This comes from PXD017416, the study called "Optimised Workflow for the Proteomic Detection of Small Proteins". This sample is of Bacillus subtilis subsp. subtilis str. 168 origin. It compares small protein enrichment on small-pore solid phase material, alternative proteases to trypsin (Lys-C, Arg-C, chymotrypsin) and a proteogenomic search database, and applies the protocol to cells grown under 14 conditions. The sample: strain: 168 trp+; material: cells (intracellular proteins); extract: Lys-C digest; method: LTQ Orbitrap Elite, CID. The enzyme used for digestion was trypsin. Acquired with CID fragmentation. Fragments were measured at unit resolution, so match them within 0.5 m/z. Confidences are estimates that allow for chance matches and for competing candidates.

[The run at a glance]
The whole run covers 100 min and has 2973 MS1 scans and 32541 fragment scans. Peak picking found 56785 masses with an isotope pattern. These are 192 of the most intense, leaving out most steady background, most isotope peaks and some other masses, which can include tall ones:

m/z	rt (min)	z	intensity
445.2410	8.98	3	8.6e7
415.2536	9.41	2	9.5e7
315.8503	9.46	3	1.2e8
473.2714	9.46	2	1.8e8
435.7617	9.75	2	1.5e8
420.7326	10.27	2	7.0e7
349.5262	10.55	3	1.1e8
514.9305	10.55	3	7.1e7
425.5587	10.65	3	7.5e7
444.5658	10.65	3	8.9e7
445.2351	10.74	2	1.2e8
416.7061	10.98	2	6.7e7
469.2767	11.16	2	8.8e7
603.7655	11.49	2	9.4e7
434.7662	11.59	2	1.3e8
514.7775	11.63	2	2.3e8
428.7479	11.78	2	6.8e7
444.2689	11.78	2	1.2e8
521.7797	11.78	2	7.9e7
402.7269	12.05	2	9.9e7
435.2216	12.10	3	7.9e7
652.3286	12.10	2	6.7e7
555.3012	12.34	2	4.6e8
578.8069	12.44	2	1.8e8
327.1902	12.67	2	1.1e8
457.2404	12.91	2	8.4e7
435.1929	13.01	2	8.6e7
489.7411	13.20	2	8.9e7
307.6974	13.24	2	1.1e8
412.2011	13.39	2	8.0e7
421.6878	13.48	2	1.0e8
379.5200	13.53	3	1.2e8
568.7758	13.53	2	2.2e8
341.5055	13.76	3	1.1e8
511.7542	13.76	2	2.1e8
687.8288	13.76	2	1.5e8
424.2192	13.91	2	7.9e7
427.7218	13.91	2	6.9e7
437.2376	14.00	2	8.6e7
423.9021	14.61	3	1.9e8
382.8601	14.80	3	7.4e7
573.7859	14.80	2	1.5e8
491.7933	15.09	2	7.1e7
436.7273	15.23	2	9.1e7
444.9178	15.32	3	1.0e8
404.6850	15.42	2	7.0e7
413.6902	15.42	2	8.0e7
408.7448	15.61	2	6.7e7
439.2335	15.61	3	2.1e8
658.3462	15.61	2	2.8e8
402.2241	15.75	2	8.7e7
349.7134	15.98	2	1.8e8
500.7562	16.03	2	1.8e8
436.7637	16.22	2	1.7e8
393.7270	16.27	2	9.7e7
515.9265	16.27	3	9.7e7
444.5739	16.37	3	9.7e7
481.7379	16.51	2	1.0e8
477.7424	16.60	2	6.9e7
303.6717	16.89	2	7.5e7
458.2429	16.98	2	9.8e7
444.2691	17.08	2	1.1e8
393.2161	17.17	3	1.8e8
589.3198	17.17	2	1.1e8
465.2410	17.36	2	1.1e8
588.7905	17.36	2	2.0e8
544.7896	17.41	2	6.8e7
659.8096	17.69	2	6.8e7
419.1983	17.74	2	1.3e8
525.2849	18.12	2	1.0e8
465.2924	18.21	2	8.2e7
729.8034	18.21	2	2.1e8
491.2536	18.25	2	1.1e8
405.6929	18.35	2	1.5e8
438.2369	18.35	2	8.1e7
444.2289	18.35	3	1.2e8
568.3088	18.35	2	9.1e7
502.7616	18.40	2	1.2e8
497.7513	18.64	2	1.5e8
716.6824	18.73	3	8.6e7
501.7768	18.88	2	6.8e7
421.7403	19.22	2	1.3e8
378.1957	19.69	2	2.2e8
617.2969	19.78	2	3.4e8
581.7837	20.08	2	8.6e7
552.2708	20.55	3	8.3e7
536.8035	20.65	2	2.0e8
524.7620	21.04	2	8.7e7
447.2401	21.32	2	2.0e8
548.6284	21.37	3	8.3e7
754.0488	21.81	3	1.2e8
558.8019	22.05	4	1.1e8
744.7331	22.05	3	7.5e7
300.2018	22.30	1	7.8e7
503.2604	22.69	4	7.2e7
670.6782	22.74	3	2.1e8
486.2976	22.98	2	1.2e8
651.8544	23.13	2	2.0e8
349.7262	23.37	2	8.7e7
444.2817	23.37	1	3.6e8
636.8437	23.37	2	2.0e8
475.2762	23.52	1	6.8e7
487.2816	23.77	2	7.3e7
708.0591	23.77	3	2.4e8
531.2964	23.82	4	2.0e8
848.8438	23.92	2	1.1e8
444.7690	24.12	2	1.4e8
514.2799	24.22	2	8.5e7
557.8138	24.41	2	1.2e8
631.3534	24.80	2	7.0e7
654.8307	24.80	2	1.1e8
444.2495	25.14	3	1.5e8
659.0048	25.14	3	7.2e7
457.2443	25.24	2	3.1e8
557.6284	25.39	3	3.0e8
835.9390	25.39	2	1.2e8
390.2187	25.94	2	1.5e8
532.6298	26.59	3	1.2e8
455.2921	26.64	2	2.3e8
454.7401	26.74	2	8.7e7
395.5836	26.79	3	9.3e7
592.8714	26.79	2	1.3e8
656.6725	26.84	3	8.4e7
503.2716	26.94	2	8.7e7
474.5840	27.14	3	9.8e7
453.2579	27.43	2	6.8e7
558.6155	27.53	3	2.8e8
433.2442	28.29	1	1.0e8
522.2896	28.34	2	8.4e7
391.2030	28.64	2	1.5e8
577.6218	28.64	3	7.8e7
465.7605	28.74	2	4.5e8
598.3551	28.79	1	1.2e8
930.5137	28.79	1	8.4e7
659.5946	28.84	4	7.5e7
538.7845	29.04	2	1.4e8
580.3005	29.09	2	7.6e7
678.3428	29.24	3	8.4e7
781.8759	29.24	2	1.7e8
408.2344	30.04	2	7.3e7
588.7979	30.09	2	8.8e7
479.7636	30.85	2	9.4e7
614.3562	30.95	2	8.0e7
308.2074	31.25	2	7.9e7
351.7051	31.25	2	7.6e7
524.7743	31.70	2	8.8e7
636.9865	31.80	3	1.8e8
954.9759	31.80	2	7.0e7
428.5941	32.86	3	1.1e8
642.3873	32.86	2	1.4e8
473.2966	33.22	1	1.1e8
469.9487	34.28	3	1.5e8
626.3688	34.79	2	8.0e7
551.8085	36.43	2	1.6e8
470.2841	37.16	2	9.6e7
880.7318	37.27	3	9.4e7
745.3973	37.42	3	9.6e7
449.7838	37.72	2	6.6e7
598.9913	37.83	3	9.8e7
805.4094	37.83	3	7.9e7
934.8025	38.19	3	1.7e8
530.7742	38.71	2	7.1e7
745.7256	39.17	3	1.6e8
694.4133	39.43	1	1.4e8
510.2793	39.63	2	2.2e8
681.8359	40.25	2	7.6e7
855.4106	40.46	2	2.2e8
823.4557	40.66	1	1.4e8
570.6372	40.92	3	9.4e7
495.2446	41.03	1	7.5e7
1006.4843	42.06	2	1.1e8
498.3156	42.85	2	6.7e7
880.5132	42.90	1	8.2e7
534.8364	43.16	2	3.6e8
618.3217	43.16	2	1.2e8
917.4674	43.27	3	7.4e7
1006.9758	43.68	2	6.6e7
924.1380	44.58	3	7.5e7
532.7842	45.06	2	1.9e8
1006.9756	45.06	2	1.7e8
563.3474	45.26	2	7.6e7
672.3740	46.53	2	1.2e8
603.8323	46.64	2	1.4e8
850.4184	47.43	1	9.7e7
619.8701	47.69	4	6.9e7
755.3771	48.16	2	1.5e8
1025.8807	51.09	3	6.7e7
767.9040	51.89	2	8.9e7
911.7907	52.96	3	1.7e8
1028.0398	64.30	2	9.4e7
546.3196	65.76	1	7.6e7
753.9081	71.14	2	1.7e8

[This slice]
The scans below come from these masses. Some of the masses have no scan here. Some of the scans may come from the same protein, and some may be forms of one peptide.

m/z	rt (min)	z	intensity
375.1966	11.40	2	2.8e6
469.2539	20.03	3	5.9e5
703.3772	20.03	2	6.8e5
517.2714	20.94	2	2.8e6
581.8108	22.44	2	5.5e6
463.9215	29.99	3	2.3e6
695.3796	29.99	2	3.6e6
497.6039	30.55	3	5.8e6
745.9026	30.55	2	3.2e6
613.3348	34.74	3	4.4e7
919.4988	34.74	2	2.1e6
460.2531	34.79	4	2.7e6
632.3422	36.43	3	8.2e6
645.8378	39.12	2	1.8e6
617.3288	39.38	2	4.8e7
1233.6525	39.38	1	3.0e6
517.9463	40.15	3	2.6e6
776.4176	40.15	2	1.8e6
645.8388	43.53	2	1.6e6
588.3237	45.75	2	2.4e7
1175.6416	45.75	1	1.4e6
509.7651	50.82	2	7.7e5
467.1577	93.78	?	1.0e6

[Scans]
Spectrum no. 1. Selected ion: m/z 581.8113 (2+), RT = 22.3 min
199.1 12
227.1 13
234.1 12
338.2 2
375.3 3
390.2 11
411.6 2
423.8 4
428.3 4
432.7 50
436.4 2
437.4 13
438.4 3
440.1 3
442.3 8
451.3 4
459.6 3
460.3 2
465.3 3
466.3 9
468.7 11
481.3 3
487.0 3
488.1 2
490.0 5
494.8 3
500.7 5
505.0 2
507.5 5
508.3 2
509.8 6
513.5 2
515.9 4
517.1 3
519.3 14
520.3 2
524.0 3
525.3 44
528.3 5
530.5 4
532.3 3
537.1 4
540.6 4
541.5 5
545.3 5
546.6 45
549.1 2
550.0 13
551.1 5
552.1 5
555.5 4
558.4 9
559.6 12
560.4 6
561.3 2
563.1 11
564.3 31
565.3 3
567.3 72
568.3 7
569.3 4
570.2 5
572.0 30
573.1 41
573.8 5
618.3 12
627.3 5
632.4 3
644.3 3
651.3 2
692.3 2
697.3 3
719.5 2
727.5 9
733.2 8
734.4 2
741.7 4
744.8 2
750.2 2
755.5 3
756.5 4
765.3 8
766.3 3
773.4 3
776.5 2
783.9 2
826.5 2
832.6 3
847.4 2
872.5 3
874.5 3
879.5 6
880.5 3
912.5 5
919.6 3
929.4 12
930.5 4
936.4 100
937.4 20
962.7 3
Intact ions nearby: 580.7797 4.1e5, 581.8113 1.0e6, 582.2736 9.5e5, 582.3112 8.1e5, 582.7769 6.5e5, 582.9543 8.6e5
Suggested sequence: LLGNM(+15.99)VEGVSK
Probability: 99%
Also possible: n/a
Fragment matches: y9 = 936.4, y10++ = 525.3, precursor-H2O++ = 573.1, y9 iso1 = 937.4, y5 = 519.3, b2 = 227.1, b9 = 929.4, a2 = 199.1, y6 = 618.3, y2 = 234.1, y4 = 390.2, y9++ = 468.7, y7 = 765.3, b9-NH3 = 912.5, b6-NH3 = 627.3, b5 = 545.3, b5-NH3 = 528.3, b9 iso1 = 930.5, b7 = 773.4, b6 = 644.3, y7 iso1 = 766.3, y5 iso1 = 520.3

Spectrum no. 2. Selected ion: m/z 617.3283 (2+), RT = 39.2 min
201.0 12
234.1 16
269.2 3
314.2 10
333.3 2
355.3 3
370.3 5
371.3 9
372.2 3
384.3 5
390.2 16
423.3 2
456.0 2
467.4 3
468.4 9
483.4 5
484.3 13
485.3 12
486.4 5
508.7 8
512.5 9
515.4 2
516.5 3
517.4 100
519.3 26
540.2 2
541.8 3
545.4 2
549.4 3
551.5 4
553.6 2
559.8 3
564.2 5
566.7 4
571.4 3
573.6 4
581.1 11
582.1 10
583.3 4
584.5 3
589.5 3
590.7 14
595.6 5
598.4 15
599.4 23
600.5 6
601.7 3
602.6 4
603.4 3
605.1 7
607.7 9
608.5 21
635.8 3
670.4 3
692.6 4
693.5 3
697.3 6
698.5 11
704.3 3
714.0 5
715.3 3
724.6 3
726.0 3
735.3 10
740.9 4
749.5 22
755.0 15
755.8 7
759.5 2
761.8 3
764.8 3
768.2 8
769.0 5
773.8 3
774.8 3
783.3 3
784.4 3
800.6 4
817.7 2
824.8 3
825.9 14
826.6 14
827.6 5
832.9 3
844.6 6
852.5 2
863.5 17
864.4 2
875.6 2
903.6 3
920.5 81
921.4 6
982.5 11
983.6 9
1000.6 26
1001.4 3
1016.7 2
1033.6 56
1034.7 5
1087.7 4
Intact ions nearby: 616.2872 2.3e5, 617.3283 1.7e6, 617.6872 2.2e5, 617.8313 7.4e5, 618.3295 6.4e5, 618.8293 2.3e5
Relative to scan 1, the neutral mass is about 71.03 Da heavier. The peaks in common include that scan's y2, y4 and y5. Moved by the same mass: that scan's b7 to 844.6 (b8 here), b9 to 1000.6 (b10 here).
Suggested sequence: SLLGNMVEGVSK
Probability: 99%
Also possible: n/a
Fragment matches: y10++ = 517.4, y9 = 920.5, y10 = 1033.6, y5 = 519.3, b10 = 1000.6, b6-NH3 = 599.4, y7 = 749.5, precursor-H2O++ = 608.5, y8 = 863.5, y4 = 390.2, y2 = 234.1, b6-H2O = 598.4, b5 = 485.3, b10-H2O = 982.5, b7-NH3 = 698.5, b3 = 314.2, b4 = 371.3, b5-NH3 = 468.4, y9 iso1 = 921.4, b8 = 844.6, b7-H2O = 697.3, b6-NH3 iso1 = 600.5, b5 iso1 = 486.4, y10 iso1 = 1034.7, b11 = 1087.7, b10 iso1 = 1001.4, y8 iso1 = 864.4, y3 = 333.3

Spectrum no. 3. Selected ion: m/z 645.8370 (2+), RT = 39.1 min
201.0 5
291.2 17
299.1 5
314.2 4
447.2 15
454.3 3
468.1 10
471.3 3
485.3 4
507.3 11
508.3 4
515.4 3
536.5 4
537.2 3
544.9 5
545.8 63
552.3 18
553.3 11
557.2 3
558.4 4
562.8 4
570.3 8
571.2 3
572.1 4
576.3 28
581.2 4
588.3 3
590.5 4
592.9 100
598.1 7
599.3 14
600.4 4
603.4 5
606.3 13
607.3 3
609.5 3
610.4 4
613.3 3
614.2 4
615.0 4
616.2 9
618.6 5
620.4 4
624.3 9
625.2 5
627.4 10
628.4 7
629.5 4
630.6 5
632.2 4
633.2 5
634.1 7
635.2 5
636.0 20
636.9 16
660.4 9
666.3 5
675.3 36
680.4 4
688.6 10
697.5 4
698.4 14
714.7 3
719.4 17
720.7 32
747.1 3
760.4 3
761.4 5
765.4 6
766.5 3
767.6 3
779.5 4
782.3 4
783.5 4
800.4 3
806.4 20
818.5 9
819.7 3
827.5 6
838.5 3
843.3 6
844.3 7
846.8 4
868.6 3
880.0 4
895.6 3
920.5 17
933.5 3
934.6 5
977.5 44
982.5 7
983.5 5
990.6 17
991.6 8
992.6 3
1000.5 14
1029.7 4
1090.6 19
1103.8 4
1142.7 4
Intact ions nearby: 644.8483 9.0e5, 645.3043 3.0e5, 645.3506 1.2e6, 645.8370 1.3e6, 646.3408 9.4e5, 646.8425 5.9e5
Suggested sequence: unknown

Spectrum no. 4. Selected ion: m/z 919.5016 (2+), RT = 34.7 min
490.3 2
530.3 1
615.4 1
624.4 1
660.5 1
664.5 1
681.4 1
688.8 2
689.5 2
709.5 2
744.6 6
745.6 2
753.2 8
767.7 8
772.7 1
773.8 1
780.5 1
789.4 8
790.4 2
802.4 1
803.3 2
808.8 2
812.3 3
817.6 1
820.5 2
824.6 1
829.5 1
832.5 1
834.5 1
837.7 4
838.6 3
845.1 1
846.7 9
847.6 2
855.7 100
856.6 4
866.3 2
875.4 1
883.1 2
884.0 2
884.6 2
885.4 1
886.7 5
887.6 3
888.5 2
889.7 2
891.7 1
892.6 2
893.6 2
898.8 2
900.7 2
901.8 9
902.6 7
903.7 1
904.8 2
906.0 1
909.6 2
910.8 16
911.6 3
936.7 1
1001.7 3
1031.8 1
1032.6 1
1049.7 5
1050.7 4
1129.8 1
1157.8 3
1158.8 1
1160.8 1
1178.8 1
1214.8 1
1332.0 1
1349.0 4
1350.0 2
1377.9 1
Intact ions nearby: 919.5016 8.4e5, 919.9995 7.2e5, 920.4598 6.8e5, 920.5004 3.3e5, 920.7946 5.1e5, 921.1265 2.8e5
Suggested sequence: GFERGLELVGVGYRASK
Probability: 99%
Also possible: n/a
Fragment matches: precursor-H2O++ = 910.8, b16++ = 846.7, b7 = 789.4, b14++ = 767.7, y14++ = 753.2, y10 = 1049.7, y13 = 1349.0, y10 iso1 = 1050.7, b11 = 1157.8, b9 = 1001.7, b7 iso1 = 790.4, y13 iso1 = 1350.0, b8-H2O = 884.6, b11 iso1 = 1158.8, b8-H2O iso1 = 885.4

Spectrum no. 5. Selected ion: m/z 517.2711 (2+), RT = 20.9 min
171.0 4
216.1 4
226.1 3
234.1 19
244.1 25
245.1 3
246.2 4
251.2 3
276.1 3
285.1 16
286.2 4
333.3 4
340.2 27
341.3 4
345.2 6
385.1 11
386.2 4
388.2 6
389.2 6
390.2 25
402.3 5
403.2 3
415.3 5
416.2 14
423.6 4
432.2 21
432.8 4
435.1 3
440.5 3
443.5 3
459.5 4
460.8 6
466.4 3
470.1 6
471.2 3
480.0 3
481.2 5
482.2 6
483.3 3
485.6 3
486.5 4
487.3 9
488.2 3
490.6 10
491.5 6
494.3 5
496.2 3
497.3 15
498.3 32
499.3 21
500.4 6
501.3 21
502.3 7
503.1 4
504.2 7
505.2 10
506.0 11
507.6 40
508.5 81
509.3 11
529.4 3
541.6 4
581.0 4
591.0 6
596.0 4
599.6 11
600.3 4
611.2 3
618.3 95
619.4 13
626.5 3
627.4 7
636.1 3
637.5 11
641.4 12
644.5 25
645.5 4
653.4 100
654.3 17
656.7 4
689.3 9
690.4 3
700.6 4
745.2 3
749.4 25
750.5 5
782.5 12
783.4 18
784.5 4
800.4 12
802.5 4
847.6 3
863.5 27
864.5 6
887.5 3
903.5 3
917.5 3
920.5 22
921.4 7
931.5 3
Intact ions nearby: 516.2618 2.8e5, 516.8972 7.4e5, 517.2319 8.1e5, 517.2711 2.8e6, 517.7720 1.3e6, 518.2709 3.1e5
Relative to scan 2, the neutral mass is about 200.11 Da lighter. Recurring here: that scan's y2, y3, y4, y7, y8 and y9. Moved by the same mass: scan 2's b4 to 171.0 (b2 here), b5 to 285.1 (b3 here), b10 to 800.4 (b8 here), b11 to 887.5 (b9 here).
Suggested sequence: LGNMVEGVSK
Probability: 99%
Also possible: n/a
Fragment matches: y6 = 618.3, precursor-H2O++ = 508.5, b5-NH3 = 498.3, y8 = 863.5, y4 = 390.2, y7 = 749.4, y9 = 920.5, y8++ = 432.2, y2 = 234.1, b8-NH3 = 783.4, b3 = 285.1, b5-H2O = 497.3, b4 = 416.2, y6 iso1 = 619.4, b8 = 800.4, b8-H2O = 782.5, a5 = 487.3, y9 iso1 = 921.4, y8 iso1 = 864.5, a4 = 388.2, y7 iso1 = 750.5, y3 = 333.3, b8-NH3 iso1 = 784.5, b2 = 171.0, b9 = 887.5

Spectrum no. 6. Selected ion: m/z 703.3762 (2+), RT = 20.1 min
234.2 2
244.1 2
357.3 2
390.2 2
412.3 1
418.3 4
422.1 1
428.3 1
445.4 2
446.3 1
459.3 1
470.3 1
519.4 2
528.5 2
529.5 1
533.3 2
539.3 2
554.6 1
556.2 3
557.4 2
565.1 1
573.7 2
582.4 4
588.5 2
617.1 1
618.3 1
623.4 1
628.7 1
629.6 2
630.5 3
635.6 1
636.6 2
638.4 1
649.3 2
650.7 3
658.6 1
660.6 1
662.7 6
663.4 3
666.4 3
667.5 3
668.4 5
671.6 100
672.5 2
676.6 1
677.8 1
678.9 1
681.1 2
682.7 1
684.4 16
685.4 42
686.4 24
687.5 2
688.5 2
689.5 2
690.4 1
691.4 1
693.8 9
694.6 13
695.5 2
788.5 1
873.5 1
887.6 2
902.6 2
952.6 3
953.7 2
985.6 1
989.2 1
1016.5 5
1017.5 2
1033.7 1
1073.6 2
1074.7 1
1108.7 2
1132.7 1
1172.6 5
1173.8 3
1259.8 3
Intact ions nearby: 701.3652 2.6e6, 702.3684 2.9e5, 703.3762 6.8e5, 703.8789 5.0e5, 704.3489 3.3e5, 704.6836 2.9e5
Relative to scan 1, this peptide measures about 243.13 Da heavier. The peaks in common include scan 1's y2 and y4. Shifted by that mass: that scan's b7 to 1016.5 (b9 here), b9 to 1172.6 (b11 here).
Suggested sequence: RSLLGNM(+15.99)VEGVSK
Probability: 90%
Also possible: n/a
Fragment matches: precursor-H2O++ = 694.6, b9 = 1016.5, b11 = 1172.6, b12 = 1259.8, b11 iso1 = 1173.8, y4 = 390.2, b10 = 1073.6, y2 = 234.2, b9 iso1 = 1017.5, b10 iso1 = 1074.7

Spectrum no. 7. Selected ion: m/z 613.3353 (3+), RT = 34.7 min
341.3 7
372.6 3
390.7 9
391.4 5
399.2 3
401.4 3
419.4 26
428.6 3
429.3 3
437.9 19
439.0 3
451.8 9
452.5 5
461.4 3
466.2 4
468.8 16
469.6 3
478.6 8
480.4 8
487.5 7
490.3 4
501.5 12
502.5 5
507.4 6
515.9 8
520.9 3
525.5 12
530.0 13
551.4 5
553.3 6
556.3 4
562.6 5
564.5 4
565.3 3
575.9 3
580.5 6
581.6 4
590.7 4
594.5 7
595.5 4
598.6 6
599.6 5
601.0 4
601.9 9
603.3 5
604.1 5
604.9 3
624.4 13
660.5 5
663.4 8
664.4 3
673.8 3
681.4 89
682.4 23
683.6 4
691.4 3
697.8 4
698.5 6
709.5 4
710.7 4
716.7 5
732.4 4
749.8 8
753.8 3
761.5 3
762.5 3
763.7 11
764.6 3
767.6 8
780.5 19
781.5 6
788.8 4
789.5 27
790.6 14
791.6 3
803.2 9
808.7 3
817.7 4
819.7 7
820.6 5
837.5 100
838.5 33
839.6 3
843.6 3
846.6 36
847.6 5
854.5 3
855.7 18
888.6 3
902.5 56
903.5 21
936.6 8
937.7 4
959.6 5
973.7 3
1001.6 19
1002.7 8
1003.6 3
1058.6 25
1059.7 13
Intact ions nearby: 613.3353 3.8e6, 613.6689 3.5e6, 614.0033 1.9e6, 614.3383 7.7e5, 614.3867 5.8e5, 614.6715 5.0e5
Same neutral mass as scan 4, in a different charge state and at about the same time. Recurring here: scan 4's b7, b9 and b16++.
Suggested sequence: GFERGLELVGVGYRASK
Probability: 99%
Also possible: n/a
Fragment matches: y8 = 837.5, y6 = 681.4, b8 = 902.5, b16++ = 846.6, y8 iso1 = 838.5, b7 = 789.5, y8++ = 419.4, b10 = 1058.6, y6 iso1 = 682.4, b8 iso1 = 903.5, b9 = 1001.6, y7 = 780.5, y9++ = 468.8, b7 iso1 = 790.6, y5 = 624.4, b10++ = 530.0, b10 iso1 = 1059.7, y10++ = 525.5, b9++ = 501.5, b15++ = 803.2, y7++ = 390.7, b8++ = 451.8, b9 iso1 = 1002.7, y9 = 936.6, y6-H2O = 663.4, y7 iso1 = 781.5, b4 = 490.3, y9 iso1 = 937.7, y4 = 461.4

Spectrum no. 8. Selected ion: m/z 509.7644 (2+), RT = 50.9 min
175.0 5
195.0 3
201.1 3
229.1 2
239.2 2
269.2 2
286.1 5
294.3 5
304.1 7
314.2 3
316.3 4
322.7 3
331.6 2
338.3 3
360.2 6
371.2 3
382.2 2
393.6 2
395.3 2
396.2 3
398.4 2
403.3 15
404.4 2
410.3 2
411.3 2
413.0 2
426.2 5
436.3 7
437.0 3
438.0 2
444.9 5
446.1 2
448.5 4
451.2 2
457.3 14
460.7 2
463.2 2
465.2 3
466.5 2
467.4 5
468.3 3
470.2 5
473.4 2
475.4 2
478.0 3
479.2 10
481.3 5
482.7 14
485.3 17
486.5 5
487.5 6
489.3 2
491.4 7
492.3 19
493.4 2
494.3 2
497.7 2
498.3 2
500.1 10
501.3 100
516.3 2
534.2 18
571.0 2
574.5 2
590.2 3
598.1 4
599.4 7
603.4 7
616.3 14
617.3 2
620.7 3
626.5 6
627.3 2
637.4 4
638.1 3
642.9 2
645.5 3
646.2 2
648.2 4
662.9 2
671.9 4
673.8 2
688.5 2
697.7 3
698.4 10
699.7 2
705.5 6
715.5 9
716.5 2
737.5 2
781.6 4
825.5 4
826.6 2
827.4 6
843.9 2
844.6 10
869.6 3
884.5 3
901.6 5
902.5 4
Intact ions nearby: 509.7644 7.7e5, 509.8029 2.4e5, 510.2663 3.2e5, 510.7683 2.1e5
Compared with scan 2, this peptide measures about 215.13 Da lighter. The peaks in common include that scan's b3, b4, b5 and b8. Shifted by that mass: that scan's y4 to 175.0 (y2 here), y5 to 304.1 (y3 here), y7 to 534.2 (y5 here).
Suggested sequence: SLLGNMVEGV
Probability: 99%
Also possible: n/a
Fragment matches: precursor-H2O++ = 501.3, y5 = 534.2, b5 = 485.3, y4 = 403.3, b6 = 616.3, b8 = 844.6, b7-NH3 = 698.4, b7 = 715.5, y3 = 304.1, b6-NH3 = 599.4, b8-NH3 = 827.4, b9 = 901.6, y2 = 175.0, b2 = 201.1, b9-NH3 = 884.5, b3 = 314.2, b4 = 371.2, y4 iso1 = 404.4, b6 iso1 = 617.3, b7 iso1 = 716.5

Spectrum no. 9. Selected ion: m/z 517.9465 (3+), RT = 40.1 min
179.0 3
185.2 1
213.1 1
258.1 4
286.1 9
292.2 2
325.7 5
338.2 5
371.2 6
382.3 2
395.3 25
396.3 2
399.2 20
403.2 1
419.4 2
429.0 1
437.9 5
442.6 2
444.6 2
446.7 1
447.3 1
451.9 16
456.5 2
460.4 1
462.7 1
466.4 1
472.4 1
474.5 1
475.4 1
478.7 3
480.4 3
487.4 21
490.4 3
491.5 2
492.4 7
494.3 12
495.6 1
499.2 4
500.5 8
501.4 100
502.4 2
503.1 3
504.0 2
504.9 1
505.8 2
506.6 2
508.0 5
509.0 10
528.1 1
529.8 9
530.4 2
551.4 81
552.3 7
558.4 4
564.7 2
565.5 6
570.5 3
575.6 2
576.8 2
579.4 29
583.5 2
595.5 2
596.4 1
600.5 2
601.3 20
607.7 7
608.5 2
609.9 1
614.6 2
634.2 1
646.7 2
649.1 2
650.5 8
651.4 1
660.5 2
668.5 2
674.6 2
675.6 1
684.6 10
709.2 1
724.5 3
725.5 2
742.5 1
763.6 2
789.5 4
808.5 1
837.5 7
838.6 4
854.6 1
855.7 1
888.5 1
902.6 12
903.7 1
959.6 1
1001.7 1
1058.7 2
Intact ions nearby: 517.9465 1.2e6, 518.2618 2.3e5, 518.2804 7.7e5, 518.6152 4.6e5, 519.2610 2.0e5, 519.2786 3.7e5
Relative to scan 7, the neutral mass is about 286.17 Da lighter. The peaks in common include that scan's b4, b7, b8, b8++, b9++ and b10++. Shifted by that mass: that scan's y5 to 338.2 (y2 here), y6 to 395.3 (y3 here), y7 to 494.3 (y4 here), y8 to 551.4 (y5 here), y9 to 650.5 (y6 here).
Suggested sequence: GFERGLELVGVGYR
Probability: 99%
Also possible: n/a
Fragment matches: b9++ = 501.4, y5 = 551.4, b11++ = 579.4, y3 = 395.3, b8++ = 451.9, b8 = 902.6, y4 = 494.3, b10++ = 529.8, y6 = 650.5, y5 iso1 = 552.3, y6++ = 325.7, y2 = 338.2, b7 = 789.5, b4 = 490.4, b11-H2O++ = 570.5, y7++ = 382.3, y7 = 763.6, y3 iso1 = 396.3, y6 iso1 = 651.4, b8 iso1 = 903.7

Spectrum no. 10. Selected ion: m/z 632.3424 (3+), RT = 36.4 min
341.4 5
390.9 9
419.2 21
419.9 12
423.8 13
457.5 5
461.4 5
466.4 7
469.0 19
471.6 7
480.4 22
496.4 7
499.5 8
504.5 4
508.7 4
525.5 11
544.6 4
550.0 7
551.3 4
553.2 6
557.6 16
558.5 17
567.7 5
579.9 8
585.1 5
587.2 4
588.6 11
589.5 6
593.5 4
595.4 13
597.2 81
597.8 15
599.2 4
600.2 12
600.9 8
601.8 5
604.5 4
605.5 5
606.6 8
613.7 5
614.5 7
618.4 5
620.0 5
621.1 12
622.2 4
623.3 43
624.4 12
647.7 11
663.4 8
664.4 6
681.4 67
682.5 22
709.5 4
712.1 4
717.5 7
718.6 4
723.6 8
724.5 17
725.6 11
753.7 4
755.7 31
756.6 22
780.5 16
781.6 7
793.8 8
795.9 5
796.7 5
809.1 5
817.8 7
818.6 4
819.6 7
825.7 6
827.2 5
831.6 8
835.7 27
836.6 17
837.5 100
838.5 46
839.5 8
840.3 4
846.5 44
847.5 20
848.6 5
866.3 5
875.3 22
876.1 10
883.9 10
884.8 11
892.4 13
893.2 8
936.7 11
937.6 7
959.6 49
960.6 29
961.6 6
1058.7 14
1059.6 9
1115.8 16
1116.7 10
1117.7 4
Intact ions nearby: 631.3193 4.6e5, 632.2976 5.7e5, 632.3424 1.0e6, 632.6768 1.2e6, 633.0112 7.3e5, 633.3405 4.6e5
Suggested sequence: (+57.02)-GFERGLELVGVGYRASK
Probability: 45%
Also possible: GFERGLE(+57.02)LVGVGYRASK [10%]; GFE(+57.02)RGLELVGVGYRASK [10%]; anything else [35%]
These differ only in where the modification sits.
Fragment matches (first sequence): y8 = 837.5, y6 = 681.4, b8 = 959.6, y8 iso1 = 838.5, b7 = 846.5, b8 iso1 = 960.6, y6 iso1 = 682.5, b16++ = 875.3, b8++ = 480.4, y8++ = 419.2, b7 iso1 = 847.5, y9++ = 469.0, b10++ = 558.5, b10 = 1115.8, y7 = 780.5, b9 = 1058.7, b7++ = 423.8, y5 = 624.4, y9 = 936.7, y10++ = 525.5, b10 iso1 = 1116.7, b9 iso1 = 1059.6, y7++ = 390.9, b15++ = 831.6, y7 iso1 = 781.6, y9 iso1 = 937.6, b6 = 717.5, y4 = 461.4, b6 iso1 = 718.6

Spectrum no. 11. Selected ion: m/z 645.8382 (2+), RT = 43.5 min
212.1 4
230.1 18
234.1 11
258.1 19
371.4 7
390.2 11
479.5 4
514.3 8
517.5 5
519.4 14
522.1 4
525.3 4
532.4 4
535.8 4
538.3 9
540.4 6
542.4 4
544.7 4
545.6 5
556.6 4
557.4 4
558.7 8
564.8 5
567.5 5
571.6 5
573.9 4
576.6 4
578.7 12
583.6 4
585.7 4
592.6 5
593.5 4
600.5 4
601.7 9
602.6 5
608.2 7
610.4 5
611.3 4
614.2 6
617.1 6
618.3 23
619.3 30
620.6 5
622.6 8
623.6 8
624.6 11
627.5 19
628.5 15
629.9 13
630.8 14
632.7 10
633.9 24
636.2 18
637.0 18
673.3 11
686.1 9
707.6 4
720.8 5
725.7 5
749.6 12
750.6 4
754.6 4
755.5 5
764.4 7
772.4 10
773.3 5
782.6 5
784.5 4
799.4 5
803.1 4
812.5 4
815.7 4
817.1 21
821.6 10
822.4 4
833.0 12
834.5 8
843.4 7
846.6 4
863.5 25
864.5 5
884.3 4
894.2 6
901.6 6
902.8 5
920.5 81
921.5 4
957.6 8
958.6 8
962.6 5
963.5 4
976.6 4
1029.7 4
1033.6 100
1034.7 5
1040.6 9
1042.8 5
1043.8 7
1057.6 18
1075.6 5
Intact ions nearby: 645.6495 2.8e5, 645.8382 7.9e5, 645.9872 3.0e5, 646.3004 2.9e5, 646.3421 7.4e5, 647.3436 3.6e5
Against scan 2, the neutral mass is about 57.02 Da heavier. The peaks in common include scan 2's y2, y4, y5, y8, y9 and y10. Shifted by that mass: scan 2's b3 to 371.4, b5 to 542.4, b8 to 901.6, b10 to 1057.6.
Suggested sequence: (+57.02)-SLLGNMVEGVSK
Probability: 55%
Also possible: anything else [45%]
Fragment matches: y10 = 1033.6, y9 = 920.5, y8 = 863.5, y6 = 618.3, b2 = 258.1, a2 = 230.1, b10 = 1057.6, y5 = 519.4, y2 = 234.1, y4 = 390.2, b6 = 673.3, b7 = 772.4, b9 = 958.6, a5 = 514.3, b3 = 371.4, b8 = 901.6, y8 iso1 = 864.5, y10 iso1 = 1034.7, b7 iso1 = 773.3, y9 iso1 = 921.5, b5 = 542.4, b5-NH3 = 525.3

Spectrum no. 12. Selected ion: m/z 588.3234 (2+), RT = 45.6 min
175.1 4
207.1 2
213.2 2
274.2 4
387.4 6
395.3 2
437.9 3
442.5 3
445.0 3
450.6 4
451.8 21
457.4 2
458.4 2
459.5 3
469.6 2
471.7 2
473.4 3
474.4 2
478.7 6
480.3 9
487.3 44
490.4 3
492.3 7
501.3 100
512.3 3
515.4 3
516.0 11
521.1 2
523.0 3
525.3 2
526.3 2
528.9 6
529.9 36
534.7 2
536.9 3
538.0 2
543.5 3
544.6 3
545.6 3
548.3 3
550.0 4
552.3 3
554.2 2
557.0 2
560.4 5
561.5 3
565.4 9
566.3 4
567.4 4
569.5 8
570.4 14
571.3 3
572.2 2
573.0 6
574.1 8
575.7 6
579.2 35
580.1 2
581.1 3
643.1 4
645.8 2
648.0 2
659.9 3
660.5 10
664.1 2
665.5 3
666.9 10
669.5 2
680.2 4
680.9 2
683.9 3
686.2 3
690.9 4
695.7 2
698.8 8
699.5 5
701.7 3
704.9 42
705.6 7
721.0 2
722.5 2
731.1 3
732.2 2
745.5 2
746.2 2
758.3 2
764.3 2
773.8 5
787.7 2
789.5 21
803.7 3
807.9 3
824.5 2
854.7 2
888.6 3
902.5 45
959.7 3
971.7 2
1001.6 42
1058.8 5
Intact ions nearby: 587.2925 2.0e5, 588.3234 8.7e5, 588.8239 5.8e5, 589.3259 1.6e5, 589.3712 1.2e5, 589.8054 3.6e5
Compared with scan 9, this peptide measures about 376.19 Da lighter. The peaks in common include scan 9's b4, b7, b8, b8++, b9++ and b10++. Shifted by that mass: scan 9's y7 to 387.4 (y4 here).
Suggested sequence: GFERGLELVGV
Probability: 99%
Also possible: n/a
Fragment matches: b9++ = 501.3, b8 = 902.5, b9 = 1001.6, b10++ = 529.9, precursor-H2O++ = 579.2, b8++ = 451.8, b7 = 789.5, b6 = 660.5, y4 = 387.4, b4 = 490.4, b4-NH3 = 473.4, y9 = 971.7

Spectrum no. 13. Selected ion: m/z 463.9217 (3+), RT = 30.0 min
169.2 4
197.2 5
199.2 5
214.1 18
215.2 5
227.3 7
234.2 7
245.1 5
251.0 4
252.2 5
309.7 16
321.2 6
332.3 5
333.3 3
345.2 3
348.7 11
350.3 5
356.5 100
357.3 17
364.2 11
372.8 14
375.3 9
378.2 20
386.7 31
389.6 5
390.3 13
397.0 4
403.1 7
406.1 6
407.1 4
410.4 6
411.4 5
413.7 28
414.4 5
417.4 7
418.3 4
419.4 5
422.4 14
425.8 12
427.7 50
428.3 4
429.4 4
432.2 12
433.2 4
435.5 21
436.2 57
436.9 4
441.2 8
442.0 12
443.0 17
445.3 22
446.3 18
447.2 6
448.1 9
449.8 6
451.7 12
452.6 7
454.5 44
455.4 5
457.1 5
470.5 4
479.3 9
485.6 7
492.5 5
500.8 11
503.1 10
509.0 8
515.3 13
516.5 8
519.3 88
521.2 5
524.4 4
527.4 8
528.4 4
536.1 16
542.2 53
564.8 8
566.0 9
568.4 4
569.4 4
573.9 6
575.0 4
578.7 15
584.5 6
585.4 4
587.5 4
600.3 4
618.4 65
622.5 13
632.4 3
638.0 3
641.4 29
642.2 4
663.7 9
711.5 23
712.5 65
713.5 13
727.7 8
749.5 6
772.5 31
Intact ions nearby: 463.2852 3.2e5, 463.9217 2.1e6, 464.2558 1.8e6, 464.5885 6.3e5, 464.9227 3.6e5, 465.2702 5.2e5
Against scan 2, this peptide measures about 156.10 Da heavier. Recurring here: scan 2's y2, y4, y5 and y7. Moved by the same mass: that scan's b4 to 527.4 (b5 here), b5 to 641.4 (b6 here).
Suggested sequence: RSLLGNMVEGVSK
Probability: 99%
Also possible: n/a
Fragment matches: y5 = 519.3, y6 = 618.4, b8++ = 436.2, b7 = 772.5, b7++ = 386.7, b6 = 641.4, b3 = 357.3, y6++ = 309.7, y4 = 390.3, b12++ = 622.5, y8++ = 432.2, b9++ = 500.8, y7++ = 375.3, b5 = 527.4, y2 = 234.2, y11++ = 573.9, y7 = 749.5, b6 iso1 = 642.2, b5 iso1 = 528.4

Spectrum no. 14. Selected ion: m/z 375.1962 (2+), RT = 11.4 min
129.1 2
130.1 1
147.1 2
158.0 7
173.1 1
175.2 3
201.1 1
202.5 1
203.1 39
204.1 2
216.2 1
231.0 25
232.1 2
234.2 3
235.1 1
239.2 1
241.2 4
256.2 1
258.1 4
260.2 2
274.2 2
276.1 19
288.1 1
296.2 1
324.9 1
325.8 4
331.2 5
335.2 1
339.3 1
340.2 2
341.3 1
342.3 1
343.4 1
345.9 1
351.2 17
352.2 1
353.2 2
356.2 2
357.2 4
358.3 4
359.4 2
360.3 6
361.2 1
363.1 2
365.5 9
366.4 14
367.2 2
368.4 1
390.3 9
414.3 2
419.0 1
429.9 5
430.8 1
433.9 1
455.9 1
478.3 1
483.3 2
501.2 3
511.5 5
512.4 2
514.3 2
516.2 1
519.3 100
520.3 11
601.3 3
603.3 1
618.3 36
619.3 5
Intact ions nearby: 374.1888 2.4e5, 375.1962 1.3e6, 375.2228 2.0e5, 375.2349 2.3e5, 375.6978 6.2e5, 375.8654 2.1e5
Relative to scan 5, this peptide measures about 284.15 Da lighter. Shared peaks include scan 5's y2, y4 and y6.
Suggested sequence: MVEGVSK
Probability: 98%
Also possible: n/a
Fragment matches: y5 = 519.3, a2 = 203.1, y6 = 618.3, b2 = 231.0, precursor-H2O++ = 366.4, y5 iso1 = 520.3, y4 = 390.3, b3 = 360.3, y6 iso1 = 619.3, y5-H2O = 501.2, y2 = 234.2, y6-NH3 = 601.3, y1-H2O = 129.1, y5++ = 260.2, b3 iso1 = 361.2

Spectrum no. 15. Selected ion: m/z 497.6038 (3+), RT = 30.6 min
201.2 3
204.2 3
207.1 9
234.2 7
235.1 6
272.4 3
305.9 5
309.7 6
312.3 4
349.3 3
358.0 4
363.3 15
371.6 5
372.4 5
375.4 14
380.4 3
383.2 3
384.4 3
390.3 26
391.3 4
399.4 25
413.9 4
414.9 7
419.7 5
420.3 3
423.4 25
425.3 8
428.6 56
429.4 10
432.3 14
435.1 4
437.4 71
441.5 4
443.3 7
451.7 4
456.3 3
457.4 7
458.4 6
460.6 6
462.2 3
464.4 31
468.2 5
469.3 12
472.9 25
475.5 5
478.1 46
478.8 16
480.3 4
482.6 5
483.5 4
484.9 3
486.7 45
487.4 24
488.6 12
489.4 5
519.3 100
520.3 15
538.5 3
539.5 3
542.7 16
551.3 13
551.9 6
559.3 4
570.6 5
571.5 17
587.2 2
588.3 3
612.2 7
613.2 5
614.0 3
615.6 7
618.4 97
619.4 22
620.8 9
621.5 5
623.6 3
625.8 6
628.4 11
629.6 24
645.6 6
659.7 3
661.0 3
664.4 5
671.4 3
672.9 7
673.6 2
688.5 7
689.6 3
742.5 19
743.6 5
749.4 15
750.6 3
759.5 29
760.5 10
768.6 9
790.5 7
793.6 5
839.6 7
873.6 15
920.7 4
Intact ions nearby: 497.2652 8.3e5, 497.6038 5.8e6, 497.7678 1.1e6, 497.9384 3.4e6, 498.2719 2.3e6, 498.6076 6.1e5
Compared with scan 13, the neutral mass is about 101.05 Da heavier. Shared peaks include scan 13's y2, y4, y5, y6, y7, y7++ and y8++. Moved by the same mass, divided by the ion's charge: that scan's b5 to 628.4 (b6 here), b6 to 742.5 (b7 here), b7 to 873.6 (b8 here), b7++ to 437.4 (b8++ here), b8++ to 486.7 (b9++ here).
Suggested sequence: TRSLLGNMVEGVSK
Probability: 99%
Also possible: n/a
Fragment matches: y5 = 519.3, y6 = 618.4, b8++ = 437.4, b9-H2O++ = 478.1, b9++ = 486.7, y13+++ = 464.4, y4 = 390.3, y8-H2O++ = 423.4, b12++ = 629.6, y6 iso1 = 619.4, b7 = 742.5, b8 = 873.6, y7 = 749.4, y5 iso1 = 520.3, y8++ = 432.3, y7++ = 375.4, b10++ = 551.3, b6 = 628.4, y2 = 234.2, b7 iso1 = 743.6, y4 iso1 = 391.3, y7 iso1 = 750.6

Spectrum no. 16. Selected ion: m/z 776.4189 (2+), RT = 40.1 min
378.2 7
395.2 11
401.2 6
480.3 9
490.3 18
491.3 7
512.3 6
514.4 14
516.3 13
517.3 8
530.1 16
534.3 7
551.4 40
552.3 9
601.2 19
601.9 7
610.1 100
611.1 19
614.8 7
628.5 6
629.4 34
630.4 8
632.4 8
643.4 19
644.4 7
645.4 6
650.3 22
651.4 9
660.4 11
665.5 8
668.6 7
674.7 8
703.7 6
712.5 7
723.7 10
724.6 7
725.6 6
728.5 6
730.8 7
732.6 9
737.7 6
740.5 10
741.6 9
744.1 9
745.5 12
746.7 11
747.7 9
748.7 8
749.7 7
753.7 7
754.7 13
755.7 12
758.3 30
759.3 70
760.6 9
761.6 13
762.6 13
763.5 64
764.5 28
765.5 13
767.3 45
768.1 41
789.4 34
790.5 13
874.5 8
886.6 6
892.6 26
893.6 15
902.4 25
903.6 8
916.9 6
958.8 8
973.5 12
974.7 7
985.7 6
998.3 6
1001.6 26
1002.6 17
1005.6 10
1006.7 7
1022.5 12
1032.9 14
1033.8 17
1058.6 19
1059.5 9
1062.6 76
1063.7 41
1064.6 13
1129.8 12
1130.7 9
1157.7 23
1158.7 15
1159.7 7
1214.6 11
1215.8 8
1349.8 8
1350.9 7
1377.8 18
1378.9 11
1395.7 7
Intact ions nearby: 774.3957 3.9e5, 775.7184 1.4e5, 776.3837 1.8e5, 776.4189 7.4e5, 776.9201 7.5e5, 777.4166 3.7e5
The same neutral mass as scan 9, in a different charge state and at about the same time. The peaks in common include scan 9's b4, b7, b8, y3, y5, y6 and y7.
Suggested sequence: GFERGLELVGVGYR
Probability: 99%
Also possible: n/a
Fragment matches: y11++ = 610.1, y10 = 1062.6, y7 = 763.5, precursor-H2O++ = 767.3, y10 iso1 = 1063.7, y5 = 551.4, b7 = 789.4, y7 iso1 = 764.5, y8 = 892.6, b9 = 1001.6, b8 = 902.4, b11 = 1157.7, y6 = 650.3, b10 = 1058.6, b6-NH3 = 643.4, b13 = 1377.8, b4 = 490.3, b9 iso1 = 1002.6, b11 iso1 = 1158.7, y8 iso1 = 893.6, b7 iso1 = 790.5, b6 = 660.4, b12 = 1214.6, b13 iso1 = 1378.9, y3 = 395.2, y9 = 1005.6, b10 iso1 = 1059.5, y5 iso1 = 552.3, y6 iso1 = 651.4, y12++ = 674.7, a13 = 1349.8, a6 or y6-H2O = 632.4, b12 iso1 = 1215.8, y5-NH3 = 534.3, b6-NH3 iso1 = 644.4, b4 iso1 = 491.3, y3-NH3 = 378.2, y9 iso1 = 1006.7

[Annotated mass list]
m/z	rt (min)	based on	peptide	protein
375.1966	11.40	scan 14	MVEGVSK	rplF
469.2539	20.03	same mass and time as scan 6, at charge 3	RSLLGNM(+15.99)VEGVSK	rplF
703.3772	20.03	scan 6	RSLLGNM(+15.99)VEGVSK	rplF
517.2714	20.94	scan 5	LGNMVEGVSK	rplF
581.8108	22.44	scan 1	LLGNM(+15.99)VEGVSK	rplF
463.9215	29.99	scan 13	RSLLGNMVEGVSK	rplF
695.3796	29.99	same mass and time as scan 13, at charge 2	RSLLGNMVEGVSK	rplF
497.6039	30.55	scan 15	TRSLLGNMVEGVSK	rplF
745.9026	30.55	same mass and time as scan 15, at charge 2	TRSLLGNMVEGVSK	rplF
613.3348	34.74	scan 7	GFERGLELVGVGYRASK	rplF
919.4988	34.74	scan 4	GFERGLELVGVGYRASK	rplF
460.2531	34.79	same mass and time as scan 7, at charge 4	GFERGLELVGVGYRASK	rplF
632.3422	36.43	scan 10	(+57.02)-GFERGLELVGVGYRASK (only a guess)	rplF, if the peptide is right
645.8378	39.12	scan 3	unlabelled	-
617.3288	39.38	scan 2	SLLGNMVEGVSK	rplF
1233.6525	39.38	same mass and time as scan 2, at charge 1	SLLGNMVEGVSK	rplF
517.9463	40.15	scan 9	GFERGLELVGVGYR	rplF
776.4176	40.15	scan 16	GFERGLELVGVGYR	rplF
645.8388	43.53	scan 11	(+57.02)-SLLGNMVEGVSK (uncertain)	rplF, if the peptide is right
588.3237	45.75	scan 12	GFERGLELVGV	rplF
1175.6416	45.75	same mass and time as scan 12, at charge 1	GFERGLELVGV	rplF
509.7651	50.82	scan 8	SLLGNMVEGV	rplF
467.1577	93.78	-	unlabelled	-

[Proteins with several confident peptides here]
- Scans 1, 2, 4, 5, 6, 7, 8, 9, 12, 13, 14, 15 and 16: 10 peptides of Large ribosomal subunit protein uL6 (rplF, P46898). These scans cover residues 69-99 of its 179 residues. Scans 10 and 11 may belong here too.